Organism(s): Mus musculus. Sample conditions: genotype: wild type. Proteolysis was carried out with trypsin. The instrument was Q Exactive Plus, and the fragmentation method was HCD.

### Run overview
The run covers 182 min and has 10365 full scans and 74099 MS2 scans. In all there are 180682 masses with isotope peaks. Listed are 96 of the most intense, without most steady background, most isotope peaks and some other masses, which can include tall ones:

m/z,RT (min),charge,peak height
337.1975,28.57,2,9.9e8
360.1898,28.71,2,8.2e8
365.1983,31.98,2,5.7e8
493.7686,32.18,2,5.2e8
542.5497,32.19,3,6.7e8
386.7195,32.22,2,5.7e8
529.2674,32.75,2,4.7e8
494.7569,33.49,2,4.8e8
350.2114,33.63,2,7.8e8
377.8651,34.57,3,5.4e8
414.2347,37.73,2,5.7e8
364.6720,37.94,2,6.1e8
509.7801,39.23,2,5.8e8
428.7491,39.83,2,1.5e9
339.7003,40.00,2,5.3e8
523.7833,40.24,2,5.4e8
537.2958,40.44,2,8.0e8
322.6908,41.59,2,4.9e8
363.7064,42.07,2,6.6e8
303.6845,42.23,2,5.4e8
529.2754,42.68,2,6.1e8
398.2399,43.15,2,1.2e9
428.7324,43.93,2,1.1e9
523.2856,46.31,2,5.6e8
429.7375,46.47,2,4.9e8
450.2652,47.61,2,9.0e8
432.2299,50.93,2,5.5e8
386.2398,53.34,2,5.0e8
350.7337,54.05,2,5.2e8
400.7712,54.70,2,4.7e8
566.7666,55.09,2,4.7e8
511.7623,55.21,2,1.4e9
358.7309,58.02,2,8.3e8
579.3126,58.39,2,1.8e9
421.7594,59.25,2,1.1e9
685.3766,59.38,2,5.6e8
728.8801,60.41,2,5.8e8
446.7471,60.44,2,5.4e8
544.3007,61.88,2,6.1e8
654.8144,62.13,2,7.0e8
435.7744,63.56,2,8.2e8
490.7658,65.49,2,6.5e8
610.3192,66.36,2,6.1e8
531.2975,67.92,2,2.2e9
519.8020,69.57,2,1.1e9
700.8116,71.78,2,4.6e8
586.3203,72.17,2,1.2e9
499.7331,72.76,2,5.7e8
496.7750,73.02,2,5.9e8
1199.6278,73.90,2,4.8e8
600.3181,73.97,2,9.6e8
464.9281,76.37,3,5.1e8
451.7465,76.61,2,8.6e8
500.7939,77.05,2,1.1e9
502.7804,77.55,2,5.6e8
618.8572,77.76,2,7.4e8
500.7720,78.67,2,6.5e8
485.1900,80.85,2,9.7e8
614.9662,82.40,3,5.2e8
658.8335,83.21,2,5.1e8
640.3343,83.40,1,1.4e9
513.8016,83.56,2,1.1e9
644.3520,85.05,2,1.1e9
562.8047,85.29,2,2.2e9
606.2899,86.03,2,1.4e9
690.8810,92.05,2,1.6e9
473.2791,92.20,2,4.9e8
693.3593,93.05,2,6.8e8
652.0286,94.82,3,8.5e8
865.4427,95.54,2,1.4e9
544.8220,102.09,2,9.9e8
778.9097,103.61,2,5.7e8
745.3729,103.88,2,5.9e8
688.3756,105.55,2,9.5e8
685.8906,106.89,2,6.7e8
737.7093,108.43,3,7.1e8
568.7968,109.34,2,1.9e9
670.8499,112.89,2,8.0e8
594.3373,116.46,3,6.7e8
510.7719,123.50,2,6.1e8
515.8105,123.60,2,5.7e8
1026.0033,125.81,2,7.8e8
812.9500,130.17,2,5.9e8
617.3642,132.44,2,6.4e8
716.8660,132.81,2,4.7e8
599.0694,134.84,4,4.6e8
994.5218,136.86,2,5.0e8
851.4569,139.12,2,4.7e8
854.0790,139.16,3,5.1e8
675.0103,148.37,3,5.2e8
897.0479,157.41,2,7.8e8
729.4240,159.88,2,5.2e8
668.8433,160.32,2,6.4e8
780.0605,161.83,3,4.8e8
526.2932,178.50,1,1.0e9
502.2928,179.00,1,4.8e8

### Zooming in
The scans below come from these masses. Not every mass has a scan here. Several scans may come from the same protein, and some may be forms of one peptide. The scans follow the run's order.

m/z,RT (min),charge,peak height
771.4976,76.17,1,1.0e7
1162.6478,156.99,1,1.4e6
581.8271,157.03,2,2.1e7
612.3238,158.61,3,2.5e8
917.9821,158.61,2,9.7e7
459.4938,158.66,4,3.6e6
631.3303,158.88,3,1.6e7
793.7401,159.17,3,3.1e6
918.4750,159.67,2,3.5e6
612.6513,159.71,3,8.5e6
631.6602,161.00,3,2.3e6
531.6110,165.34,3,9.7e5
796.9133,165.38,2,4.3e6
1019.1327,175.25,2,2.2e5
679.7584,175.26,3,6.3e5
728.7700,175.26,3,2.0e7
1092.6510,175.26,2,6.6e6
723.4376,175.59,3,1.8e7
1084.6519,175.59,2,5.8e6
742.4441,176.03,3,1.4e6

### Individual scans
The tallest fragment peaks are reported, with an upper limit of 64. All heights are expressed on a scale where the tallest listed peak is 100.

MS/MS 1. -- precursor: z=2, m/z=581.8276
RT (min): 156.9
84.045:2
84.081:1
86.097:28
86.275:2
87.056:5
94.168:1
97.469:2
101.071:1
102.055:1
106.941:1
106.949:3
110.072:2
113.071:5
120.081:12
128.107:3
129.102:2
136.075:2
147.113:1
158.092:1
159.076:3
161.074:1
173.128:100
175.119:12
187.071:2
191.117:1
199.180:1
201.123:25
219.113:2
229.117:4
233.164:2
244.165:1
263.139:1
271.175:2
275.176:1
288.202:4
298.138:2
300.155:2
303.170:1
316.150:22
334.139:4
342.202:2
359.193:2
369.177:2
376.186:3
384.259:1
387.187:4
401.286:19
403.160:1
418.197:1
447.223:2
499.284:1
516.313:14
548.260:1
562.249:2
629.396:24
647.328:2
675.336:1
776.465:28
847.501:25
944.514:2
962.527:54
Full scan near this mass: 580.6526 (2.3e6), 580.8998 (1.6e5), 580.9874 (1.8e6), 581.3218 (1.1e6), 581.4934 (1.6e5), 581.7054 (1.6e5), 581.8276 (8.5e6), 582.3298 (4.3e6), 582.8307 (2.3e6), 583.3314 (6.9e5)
Rank 1: SLDAFLDLIR
Conf.: 99%
Next best: none in contention
Protein: Excitatory amino acid transporter 2 (Slc1a2, P43006)
Fragment ions:
immonium L/I: 86.097
immonium F: 120.081
y1-17: 158.092
int(DA-28): 159.076
a2: 173.128
y1: 175.119
int(DA): 187.071
int(AF-28): 191.117
b2: 201.123
int(AF): 219.113
int(LD): 229.117
y2-17: 271.175
y2: 288.202
b3-18: 298.138
int(LDA): 300.155
b3: 316.150
int(DAF): 334.139
int(LDL): 342.202
a4: 359.193
b4-18: 369.177
int(FLD): 376.186
y3-17: 384.259
b4: 387.187
y3: 401.286
int(LDAF): 447.223
y4-17: 499.284
y4: 516.313
y5: 629.396
y6: 776.465
y7: 847.501
y8-18: 944.514
y8: 962.527

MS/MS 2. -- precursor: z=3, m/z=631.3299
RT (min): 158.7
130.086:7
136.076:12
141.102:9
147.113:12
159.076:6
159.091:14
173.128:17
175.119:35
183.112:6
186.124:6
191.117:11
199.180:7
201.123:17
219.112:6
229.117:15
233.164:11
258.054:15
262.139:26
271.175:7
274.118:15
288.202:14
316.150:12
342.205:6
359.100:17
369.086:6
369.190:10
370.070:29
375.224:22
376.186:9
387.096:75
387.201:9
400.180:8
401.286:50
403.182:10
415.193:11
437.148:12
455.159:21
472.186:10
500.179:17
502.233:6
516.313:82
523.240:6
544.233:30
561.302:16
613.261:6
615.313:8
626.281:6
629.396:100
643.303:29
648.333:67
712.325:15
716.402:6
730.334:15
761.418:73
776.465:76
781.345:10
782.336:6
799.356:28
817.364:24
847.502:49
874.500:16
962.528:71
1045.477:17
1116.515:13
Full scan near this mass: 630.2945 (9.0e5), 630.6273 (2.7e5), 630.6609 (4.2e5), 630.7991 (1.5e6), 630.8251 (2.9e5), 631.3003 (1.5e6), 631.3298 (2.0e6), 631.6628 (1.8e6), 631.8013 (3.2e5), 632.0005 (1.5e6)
Compared with scan 1, this peptide measures about 729.33 Da heavier. Shared peaks include that scan's y1, y2, y3, y4, y5, y6, y7 and y8. Moved by the same mass: scan 1's b3 to 1045.477 (b9 here), b4 to 1116.515 (b10 here).
Rank 1: [Carbamidomethyl]-KNDEVSSLDAFLDLIR
Conf.: 55%
Next best: K[Carbamidomethyl]NDEVSSLDAFLDLIR (35%)
Protein: Excitatory amino acid transporter 2 (Slc1a2, P43006)
Fragment ions for the first candidate:
int(SL-28): 173.128
y1: 175.119
int(SL-18): 183.112
b1: 186.124
int(AF-28): 191.117
int(SL): 201.123
int(AF): 219.112
int(EV): 229.117
y2-17: 271.175
y2: 288.202
int(EVS): 316.150
int(FLD): 376.186
a3: 387.201
b7-18^2: 400.180
y3: 401.286
int(EVSS): 403.182
b3: 415.193
y4: 516.313
b9^2: 523.240
b4: 544.233
b5-17: 626.281
y5: 629.396
b5: 643.303
b6-18: 712.325
b6: 730.334
y6: 776.465
b7-18: 799.356
b7: 817.364
y7: 847.502
y8: 962.528
b9: 1045.477
b10: 1116.515

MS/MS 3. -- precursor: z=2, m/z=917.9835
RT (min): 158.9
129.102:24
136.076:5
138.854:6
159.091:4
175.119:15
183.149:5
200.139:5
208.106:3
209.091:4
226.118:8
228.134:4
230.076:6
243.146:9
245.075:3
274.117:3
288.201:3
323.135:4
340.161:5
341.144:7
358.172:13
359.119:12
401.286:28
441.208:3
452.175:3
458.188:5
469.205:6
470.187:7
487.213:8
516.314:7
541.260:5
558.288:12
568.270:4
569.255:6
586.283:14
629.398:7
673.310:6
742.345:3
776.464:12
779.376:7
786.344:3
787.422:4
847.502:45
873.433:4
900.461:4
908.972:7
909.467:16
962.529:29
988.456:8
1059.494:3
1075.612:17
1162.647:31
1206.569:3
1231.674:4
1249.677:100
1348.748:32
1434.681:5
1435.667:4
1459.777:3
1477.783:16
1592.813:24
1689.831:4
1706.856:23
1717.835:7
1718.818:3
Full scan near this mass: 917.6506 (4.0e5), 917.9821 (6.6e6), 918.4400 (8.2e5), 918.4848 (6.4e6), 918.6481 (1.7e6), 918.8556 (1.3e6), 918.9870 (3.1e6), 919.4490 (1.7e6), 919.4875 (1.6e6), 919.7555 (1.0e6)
Relative to scan 1, this peptide measures about 672.31 Da heavier. Recurring here: that scan's y1, y2, y3, y4, y5, y6, y7 and y8. Shifted by that mass: scan 1's b2 to 873.433 (b8 here), b3 to 988.456 (b9 here), b4 to 1059.494 (b10 here).
Rank 1: KNDEVSSLDAFLDLIR
Conf.: 99%
Next best: none in contention
Protein: Excitatory amino acid transporter 2 (Slc1a2, P43006)
Fragment ions:
y1: 175.119
b2-17: 226.118
int(ND): 230.076
b2: 243.146
int(DE): 245.075
y2: 288.201
b3-18: 340.161
b3-17: 341.144
b3: 358.172
int(NDE): 359.119
y3: 401.286
int(NDEV): 458.188
b4-18: 469.205
b4-17: 470.187
b4: 487.213
y4: 516.314
a5: 558.288
b5-18: 568.270
b5-17: 569.255
b5: 586.283
y5: 629.398
b6: 673.310
y6: 776.464
y7: 847.502
b8: 873.433
p-18^2: 908.972
p-17^2: 909.467
y8: 962.529
b9: 988.456
b10: 1059.494
y9: 1075.612
y10: 1162.647
b11: 1206.569
y11-18: 1231.674
y11: 1249.677
y12: 1348.748
b13: 1434.681
y13-18: 1459.777
y13: 1477.783
y14: 1592.813
y15-17: 1689.831
y15: 1706.856

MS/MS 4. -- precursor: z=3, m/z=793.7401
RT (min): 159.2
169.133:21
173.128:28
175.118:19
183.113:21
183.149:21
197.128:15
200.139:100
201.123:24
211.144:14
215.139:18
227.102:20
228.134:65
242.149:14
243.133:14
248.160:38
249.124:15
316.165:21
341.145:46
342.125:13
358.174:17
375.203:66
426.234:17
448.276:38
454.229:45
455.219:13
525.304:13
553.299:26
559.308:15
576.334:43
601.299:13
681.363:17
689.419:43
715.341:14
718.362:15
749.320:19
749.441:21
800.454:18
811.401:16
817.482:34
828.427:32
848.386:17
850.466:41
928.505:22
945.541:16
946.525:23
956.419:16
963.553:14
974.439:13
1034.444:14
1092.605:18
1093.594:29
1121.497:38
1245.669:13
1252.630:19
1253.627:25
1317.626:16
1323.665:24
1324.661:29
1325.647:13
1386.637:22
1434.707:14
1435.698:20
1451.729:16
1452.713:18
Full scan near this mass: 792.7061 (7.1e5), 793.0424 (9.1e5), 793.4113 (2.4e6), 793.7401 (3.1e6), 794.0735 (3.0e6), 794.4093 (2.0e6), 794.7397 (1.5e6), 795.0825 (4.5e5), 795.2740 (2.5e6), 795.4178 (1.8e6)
Rank 1: NLFPENLVQAC[Carbamidomethyl]FQ[Deamidated]QIQTVTK
Conf.: 35%
Next best: NLFPENLVQ[Deamidated]AC[Carbamidomethyl]FQQIQTVTK (30%); NLFPENLVQAC[Carbamidomethyl]FQQIQTVTK as its M+1 isotope (25%)
Protein: Excitatory amino acid transporter 2 (Slc1a2, P43006)
Fragment ions for the first candidate:
int(TV-28): 173.128
int(TV-18): 183.113
a2: 200.139
int(TV): 201.123
int(PE): 227.102
b2: 228.134
int(QI): 242.149
y2: 248.160
int(PEN): 341.145
b3-17: 358.174
b3: 375.203
y4: 448.276
int(PENL): 454.229
int(PENLV): 553.299
y5-17: 559.308
y5: 576.334
b5: 601.299
y6: 689.419
b6: 715.341
y7-17: 800.454
b7-17: 811.401
y7: 817.482
b7: 828.427
y8-18: 928.505
y8: 946.525
y9: 1093.594
y10: 1253.627
y11: 1324.661
y12-18: 1434.707
y12-17: 1435.698
y12: 1452.713

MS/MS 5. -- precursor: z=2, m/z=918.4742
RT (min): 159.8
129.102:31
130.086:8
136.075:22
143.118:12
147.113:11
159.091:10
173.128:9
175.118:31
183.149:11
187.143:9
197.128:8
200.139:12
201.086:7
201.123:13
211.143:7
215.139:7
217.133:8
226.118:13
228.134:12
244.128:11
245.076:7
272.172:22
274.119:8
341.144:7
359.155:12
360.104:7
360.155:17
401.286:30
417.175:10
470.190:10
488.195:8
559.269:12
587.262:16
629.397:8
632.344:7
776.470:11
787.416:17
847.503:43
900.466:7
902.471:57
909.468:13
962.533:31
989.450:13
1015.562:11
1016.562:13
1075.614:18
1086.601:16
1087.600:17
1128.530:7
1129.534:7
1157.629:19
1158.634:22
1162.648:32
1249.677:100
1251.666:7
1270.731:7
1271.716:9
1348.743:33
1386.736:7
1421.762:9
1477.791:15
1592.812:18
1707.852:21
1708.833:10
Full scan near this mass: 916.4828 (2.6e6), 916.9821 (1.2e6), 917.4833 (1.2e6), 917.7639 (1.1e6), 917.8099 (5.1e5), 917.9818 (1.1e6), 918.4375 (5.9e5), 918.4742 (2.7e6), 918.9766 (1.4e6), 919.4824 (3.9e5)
Against scan 3, this peptide measures about 0.98 Da heavier. Shared peaks include scan 3's y7, y8, y9, y10, y11, y12, y13 and y14. Moved by the same mass: scan 3's b2 to 244.128, b3 to 359.155, b4 to 488.195, b5 to 587.262, b9 to 989.450.
Rank 1: KN[Deamidated]DEVSSLDAFLDLIR
Conf.: 99%
Next best: none in contention
Protein: Excitatory amino acid transporter 2 (Slc1a2, P43006)
Fragment ions:
int(SL-28): 173.128
y1: 175.118
int(SL): 201.123
b2-18: 226.118
b2: 244.128
int(DE): 245.076
b3-18: 341.144
b3: 359.155
int(N[Deamidated]DE): 360.104
y3: 401.286
b4-18: 470.190
b4: 488.195
a5: 559.269
b5: 587.262
y5: 629.397
y6: 776.470
y7: 847.503
p-18^2: 909.468
y8: 962.533
b9: 989.450
y9: 1075.614
y10: 1162.648
y11: 1249.677
y12: 1348.743
y13: 1477.791
y14: 1592.812
y15: 1707.852

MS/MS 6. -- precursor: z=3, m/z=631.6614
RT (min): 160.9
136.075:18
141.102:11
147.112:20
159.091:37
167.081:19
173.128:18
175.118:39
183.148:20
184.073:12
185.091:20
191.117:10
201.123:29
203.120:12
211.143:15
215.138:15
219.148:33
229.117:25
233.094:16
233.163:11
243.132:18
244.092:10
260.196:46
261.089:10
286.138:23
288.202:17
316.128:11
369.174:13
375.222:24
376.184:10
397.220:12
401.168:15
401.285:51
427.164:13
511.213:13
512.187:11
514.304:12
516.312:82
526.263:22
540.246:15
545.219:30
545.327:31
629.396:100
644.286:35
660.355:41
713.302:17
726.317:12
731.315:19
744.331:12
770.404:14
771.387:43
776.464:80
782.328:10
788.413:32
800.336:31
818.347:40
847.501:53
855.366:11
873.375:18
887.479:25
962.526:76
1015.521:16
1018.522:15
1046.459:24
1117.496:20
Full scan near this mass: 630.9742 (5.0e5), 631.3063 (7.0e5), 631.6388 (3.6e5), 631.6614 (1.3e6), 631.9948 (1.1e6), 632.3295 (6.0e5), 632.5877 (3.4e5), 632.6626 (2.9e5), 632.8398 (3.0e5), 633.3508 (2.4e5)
Relative to scan 3, the neutral mass is about 58.01 Da heavier. Recurring here: scan 3's y1, y2, y3, y4, y5, y6, y7 and y8. Moved by the same mass: scan 3's b4 to 545.219, b5 to 644.286, b6 to 731.315, b9 to 1046.459, b10 to 1117.496.
Rank 1: K[Carboxymethyl]NDEVSSLDAFLDLIR
Conf.: 70%
Next best: none in contention
Protein: Excitatory amino acid transporter 2 (Slc1a2, P43006), if the peptide is right
Fragment ions:
int(SL-28): 173.128
y1: 175.118
int(SL): 201.123
int(EV): 229.117
y2: 288.202
int(FLD): 376.184
b7-17^2: 401.168
y3: 401.285
y4: 516.312
b4: 545.219
y5: 629.396
b5: 644.286
b6-18: 713.302
b6: 731.315
y6: 776.464
b7-18: 800.336
b7: 818.347
y7: 847.501
y8: 962.526
b9: 1046.459
b10: 1117.496

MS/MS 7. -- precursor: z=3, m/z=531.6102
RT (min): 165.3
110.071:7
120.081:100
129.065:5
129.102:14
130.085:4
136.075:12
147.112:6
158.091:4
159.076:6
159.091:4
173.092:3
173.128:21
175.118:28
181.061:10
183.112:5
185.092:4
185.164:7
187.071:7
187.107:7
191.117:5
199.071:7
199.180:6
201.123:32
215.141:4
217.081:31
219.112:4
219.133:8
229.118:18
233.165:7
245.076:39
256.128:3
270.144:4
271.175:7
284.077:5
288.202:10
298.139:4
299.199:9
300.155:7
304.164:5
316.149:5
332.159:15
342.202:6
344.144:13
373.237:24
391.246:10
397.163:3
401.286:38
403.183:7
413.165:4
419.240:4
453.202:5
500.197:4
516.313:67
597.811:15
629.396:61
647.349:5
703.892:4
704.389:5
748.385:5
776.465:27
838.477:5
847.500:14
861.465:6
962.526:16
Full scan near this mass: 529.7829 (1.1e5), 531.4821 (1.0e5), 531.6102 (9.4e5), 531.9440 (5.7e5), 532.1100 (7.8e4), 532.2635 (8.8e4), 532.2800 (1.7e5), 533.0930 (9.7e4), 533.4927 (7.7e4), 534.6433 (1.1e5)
Relative to scan 3, this peptide measures about 242.14 Da lighter. Recurring here: scan 3's y1, y2, y3, y4, y5, y6, y7 and y8. Moved by the same mass: scan 3's b4 to 245.076 (b2 here), b5 to 344.144 (b3 here).
Rank 1: DEVSSLDAFLDLIR
Conf.: 99%
Next best: none in contention
Protein: Excitatory amino acid transporter 2 (Slc1a2, P43006)
Fragment ions:
immonium F: 120.081
y1-17: 158.091
int(DA-28): 159.076
int(SL-28): 173.128
y1: 175.118
int(SL-18): 183.112
int(DA): 187.071
int(VS): 187.107
int(AF-28): 191.117
int(SL): 201.123
a2: 217.081
int(AF): 219.112
int(EV): 229.118
b2: 245.076
y2-17: 271.175
y2: 288.202
int(LDA): 300.155
a3: 316.149
int(LDL): 342.202
b3: 344.144
y3: 401.286
int(EVSS): 403.183
b4-18: 413.165
b5-18: 500.197
y4: 516.313
y5: 629.396
y6: 776.465
y7: 847.500
y8: 962.526

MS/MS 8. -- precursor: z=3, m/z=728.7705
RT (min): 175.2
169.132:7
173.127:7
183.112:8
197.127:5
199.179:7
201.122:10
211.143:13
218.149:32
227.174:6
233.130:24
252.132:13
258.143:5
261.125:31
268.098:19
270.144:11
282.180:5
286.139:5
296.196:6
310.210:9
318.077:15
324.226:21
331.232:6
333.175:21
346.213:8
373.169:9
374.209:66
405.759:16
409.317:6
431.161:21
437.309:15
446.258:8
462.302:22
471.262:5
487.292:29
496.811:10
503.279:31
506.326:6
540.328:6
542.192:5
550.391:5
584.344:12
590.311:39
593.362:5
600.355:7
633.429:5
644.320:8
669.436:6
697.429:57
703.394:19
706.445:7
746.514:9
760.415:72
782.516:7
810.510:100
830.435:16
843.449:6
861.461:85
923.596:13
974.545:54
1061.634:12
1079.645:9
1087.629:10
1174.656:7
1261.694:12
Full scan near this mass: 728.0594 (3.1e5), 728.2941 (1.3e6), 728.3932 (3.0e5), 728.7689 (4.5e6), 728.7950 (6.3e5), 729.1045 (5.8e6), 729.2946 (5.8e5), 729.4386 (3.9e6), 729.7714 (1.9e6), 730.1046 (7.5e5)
Rank 1: M[Oxidation]LILPLIISSLITGLSGLDAK
Conf.: 99%
Next best: none in contention
Protein: Excitatory amino acid transporter 2 (Slc1a2, P43006)
Fragment ions:
b2-64: 197.127
int(LI-28): 199.179
y2-17: 201.122
int(LP): 211.143
y2: 218.149
int(LI): 227.174
a2: 233.130
int(GLS): 258.143
b2: 261.125
int(GLD): 286.139
b3-64: 310.210
int(ILP): 324.226
y3: 333.175
a3: 346.213
int(SGLD): 373.169
b3: 374.209
int(LILP): 437.309
y4: 446.258
b4: 487.292
y5: 503.279
b5: 584.344
y6: 590.311
b6-64: 633.429
a6: 669.436
b6: 697.429
y7: 703.394
b7-64: 746.514
y8: 760.415
a7: 782.516
b7: 810.510
y9-18: 843.449
y9: 861.461
b8: 923.596
y10: 974.545
b10-18: 1079.645
y11: 1087.629
y12: 1174.656
y13: 1261.694

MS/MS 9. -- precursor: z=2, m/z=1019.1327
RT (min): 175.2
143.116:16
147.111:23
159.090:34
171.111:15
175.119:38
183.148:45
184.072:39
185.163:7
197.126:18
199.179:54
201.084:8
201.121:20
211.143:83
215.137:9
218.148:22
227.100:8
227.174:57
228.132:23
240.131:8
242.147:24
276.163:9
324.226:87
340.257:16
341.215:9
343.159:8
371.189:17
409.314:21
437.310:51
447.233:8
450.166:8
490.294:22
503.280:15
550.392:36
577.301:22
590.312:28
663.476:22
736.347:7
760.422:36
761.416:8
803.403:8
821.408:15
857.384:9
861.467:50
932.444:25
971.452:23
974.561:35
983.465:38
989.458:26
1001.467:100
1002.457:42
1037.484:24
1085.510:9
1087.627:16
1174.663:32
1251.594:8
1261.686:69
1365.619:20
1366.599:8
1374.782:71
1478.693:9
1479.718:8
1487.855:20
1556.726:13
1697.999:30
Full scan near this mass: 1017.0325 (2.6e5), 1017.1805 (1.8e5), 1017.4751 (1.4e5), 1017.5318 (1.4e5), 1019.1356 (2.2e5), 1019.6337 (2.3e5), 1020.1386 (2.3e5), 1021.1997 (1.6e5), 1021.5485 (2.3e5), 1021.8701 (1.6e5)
Compared with scan 8, the neutral mass is about 147.04 Da lighter. The peaks in common include scan 8's y5, y6, y8, y9, y10, y11, y12 and y13. Shifted by that mass: that scan's b3 to 227.174 (b2 here), b4 to 340.257 (b3 here), b5 to 437.310 (b4 here), b6 to 550.392 (b5 here), b7 to 663.476 (b6 here).
Rank 1: LILPLIISSLITGLSGLDAK
Conf.: 99%
Next best: none in contention
Protein: Excitatory amino acid transporter 2 (Slc1a2, P43006)
Fragment ions:
int(GL-28): 143.116
y1: 147.111
int(GL): 171.111
int(LP-28): 183.148
int(IT-18): 197.126
a2: 199.179
y2-17: 201.121
int(LP): 211.143
int(IT): 215.137
y2: 218.148
b2: 227.174
int(ILP): 324.226
b3: 340.257
a4: 409.314
b4: 437.310
y5: 503.280
b5: 550.392
y6: 590.312
b6: 663.476
y8: 760.422
y9: 861.467
y10: 974.561
y11: 1087.627
y12: 1174.663
y13: 1261.686
y14: 1374.782
y15: 1487.855
y17: 1697.999

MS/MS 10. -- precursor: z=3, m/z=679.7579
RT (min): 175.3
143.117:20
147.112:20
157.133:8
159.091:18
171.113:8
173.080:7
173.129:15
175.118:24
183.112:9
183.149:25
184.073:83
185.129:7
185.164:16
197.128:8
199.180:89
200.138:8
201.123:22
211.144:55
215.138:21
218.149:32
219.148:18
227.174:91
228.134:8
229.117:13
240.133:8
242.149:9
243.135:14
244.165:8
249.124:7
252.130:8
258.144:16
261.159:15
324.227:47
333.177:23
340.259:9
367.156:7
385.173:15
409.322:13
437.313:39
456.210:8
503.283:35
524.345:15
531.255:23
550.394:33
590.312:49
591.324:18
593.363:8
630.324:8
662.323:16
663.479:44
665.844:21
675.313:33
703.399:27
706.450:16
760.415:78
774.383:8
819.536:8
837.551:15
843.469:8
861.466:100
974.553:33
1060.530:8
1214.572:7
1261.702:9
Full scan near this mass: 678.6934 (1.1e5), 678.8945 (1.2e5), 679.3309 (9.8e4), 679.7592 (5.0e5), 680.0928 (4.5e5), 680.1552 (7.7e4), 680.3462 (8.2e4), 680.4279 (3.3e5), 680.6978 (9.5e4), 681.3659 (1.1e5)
The same neutral mass as scan 9, at another charge and at about the same time. Shared peaks include that scan's y1, y2, y5, y6, y8, y9, y10 and y13.
Rank 1: LILPLIISSLITGLSGLDAK
Conf.: 99%
Next best: none in contention
Protein: Excitatory amino acid transporter 2 (Slc1a2, P43006)
Fragment ions:
int(GL-28): 143.117
y1: 147.112
int(GL): 171.113
int(LP-28): 183.149
int(IT-18): 197.128
a2: 199.180
y2-18: 200.138
y2-17: 201.123
int(LP): 211.144
int(IT): 215.138
y2: 218.149
b2: 227.174
int(LD): 229.117
int(GLS-18): 240.133
int(GLS): 258.144
int(ILP): 324.227
y3: 333.177
b3: 340.259
b4: 437.313
y5: 503.283
int(PLIIS): 524.345
b5: 550.394
y6: 590.312
b6: 663.479
y7: 703.399
y8: 760.415
y9-18: 843.469
y9: 861.466
y10: 974.553
y13: 1261.702

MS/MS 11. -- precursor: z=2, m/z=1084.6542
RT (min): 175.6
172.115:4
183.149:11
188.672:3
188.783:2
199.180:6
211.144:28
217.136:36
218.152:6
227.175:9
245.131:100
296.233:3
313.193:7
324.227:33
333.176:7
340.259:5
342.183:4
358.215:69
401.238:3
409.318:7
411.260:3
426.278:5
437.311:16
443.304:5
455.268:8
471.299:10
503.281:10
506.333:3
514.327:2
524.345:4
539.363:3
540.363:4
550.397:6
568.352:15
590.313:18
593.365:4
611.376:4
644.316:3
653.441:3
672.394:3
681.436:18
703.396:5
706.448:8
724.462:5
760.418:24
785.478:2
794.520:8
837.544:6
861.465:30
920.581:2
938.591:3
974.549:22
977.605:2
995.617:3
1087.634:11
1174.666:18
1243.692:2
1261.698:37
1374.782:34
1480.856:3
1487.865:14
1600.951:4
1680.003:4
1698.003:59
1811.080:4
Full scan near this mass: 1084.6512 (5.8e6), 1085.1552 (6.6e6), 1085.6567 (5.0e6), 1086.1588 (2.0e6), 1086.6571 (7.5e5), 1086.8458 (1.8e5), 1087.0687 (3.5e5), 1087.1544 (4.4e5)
Compared with scan 8, this peptide measures about 16.00 Da lighter. Shared peaks include that scan's y6, y7, y8, y9, y10, y11, y12 and y13. Moved by the same mass: that scan's b2 to 245.131, b3 to 358.215, b4 to 471.299, b5 to 568.352, b6 to 681.436.
Rank 1: MLILPLIISSLITGLSGLDAK
Conf.: 99%
Next best: none in contention
Protein: Excitatory amino acid transporter 2 (Slc1a2, P43006)
Fragment ions:
int(LP-28): 183.149
int(LI-28): 199.180
int(LP): 211.144
a2: 217.136
y2: 218.152
int(LI): 227.175
b2: 245.131
int(ILP): 324.227
y3: 333.176
int(LIL): 340.259
b3: 358.215
int(IISS): 401.238
int(LILP): 437.311
a4: 443.304
b4: 471.299
y5: 503.281
int(PLIIS): 524.345
b5: 568.352
y6: 590.313
int(PLIISS): 611.376
a6: 653.441
b6: 681.436
y7: 703.396
y8: 760.418
b7: 794.520
y9: 861.465
y10: 974.549
y11: 1087.634
y12: 1174.666
y13-18: 1243.692
y13: 1261.698
y14: 1374.782
y15: 1487.865
y16: 1600.951
y17-18: 1680.003
y17: 1698.003
y18: 1811.080

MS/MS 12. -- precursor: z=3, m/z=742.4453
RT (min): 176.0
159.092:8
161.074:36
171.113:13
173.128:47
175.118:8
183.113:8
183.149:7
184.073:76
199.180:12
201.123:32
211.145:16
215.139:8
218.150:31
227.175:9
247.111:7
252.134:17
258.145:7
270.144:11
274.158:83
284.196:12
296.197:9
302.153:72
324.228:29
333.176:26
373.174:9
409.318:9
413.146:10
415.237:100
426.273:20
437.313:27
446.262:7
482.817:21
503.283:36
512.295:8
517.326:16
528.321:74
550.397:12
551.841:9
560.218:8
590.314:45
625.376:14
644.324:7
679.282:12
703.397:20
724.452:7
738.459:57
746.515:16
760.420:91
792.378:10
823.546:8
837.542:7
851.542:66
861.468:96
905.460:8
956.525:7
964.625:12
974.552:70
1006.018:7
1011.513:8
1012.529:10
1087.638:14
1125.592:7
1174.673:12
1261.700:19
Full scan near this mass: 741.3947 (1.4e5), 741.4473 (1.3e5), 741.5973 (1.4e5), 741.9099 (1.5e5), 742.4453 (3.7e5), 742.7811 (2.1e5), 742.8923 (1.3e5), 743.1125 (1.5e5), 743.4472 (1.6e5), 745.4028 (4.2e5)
Relative to scan 11, the neutral mass is about 57.02 Da heavier. Recurring here: scan 11's y6, y7, y8, y9, y10, y11, y12 and y13. Shifted by that mass: scan 11's b2 to 302.153, b3 to 415.237, b4 to 528.321, b5 to 625.376, b6 to 738.459.
Rank 1: [Carbamidomethyl]-MLILPLIISSLITGLSGLDAK
Conf.: 70%
Next best: none in contention
Protein: Excitatory amino acid transporter 2 (Slc1a2, P43006), if the peptide is right
Fragment ions:
a1: 161.074
int(GL): 171.113
int(LP-28): 183.149
int(LI-28): 199.180
y2-17: 201.123
int(LP): 211.145
int(IT): 215.139
y2: 218.150
int(LI): 227.175
int(GLS): 258.145
a2: 274.158
b2: 302.153
int(ILP): 324.228
y3: 333.176
int(SGLD): 373.174
b3: 415.237
int(LILP): 437.313
y4: 446.262
y5: 503.283
b4: 528.321
y6: 590.314
b5: 625.376
y7: 703.397
b6: 738.459
y8: 760.420
a7: 823.546
b7: 851.542
y9: 861.468
b8: 964.625
y10: 974.552
y11: 1087.638
y12: 1174.673
y13: 1261.700

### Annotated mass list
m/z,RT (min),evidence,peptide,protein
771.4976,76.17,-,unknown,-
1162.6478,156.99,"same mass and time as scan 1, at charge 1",SLDAFLDLIR,Slc1a2
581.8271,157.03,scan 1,SLDAFLDLIR,Slc1a2
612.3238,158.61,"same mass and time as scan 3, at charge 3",KNDEVSSLDAFLDLIR,Slc1a2
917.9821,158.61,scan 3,KNDEVSSLDAFLDLIR,Slc1a2
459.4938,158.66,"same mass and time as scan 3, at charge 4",KNDEVSSLDAFLDLIR,Slc1a2
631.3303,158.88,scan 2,[Carbamidomethyl]-KNDEVSSLDAFLDLIR (site uncertain),Slc1a2
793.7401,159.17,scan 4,NLFPENLVQAC[Carbamidomethyl]FQ[Deamidated]QIQTVTK (modification uncertain),Slc1a2
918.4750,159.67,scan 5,KN[Deamidated]DEVSSLDAFLDLIR,Slc1a2
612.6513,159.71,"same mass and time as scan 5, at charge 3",KN[Deamidated]DEVSSLDAFLDLIR,Slc1a2
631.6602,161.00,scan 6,K[Carboxymethyl]NDEVSSLDAFLDLIR (uncertain),"Slc1a2, if the peptide is right"
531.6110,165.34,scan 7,DEVSSLDAFLDLIR,Slc1a2
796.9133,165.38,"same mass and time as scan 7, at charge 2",DEVSSLDAFLDLIR,Slc1a2
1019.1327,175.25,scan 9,LILPLIISSLITGLSGLDAK,Slc1a2
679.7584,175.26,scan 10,LILPLIISSLITGLSGLDAK,Slc1a2
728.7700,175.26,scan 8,M[Oxidation]LILPLIISSLITGLSGLDAK,Slc1a2
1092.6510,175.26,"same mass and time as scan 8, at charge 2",M[Oxidation]LILPLIISSLITGLSGLDAK,Slc1a2
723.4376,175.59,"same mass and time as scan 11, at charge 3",MLILPLIISSLITGLSGLDAK,Slc1a2
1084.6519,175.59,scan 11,MLILPLIISSLITGLSGLDAK,Slc1a2
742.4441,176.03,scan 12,[Carbamidomethyl]-MLILPLIISSLITGLSGLDAK (uncertain),"Slc1a2, if the peptide is right"

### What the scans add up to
- Scans 1, 2, 3, 4, 5, 7, 8, 9, 10 and 11: 6 peptides of Excitatory amino acid transporter 2 (Slc1a2, P43006). These scans cover residues 91-111 and 158-193 of its 572 residues. Scans 6 and 12 may belong here too.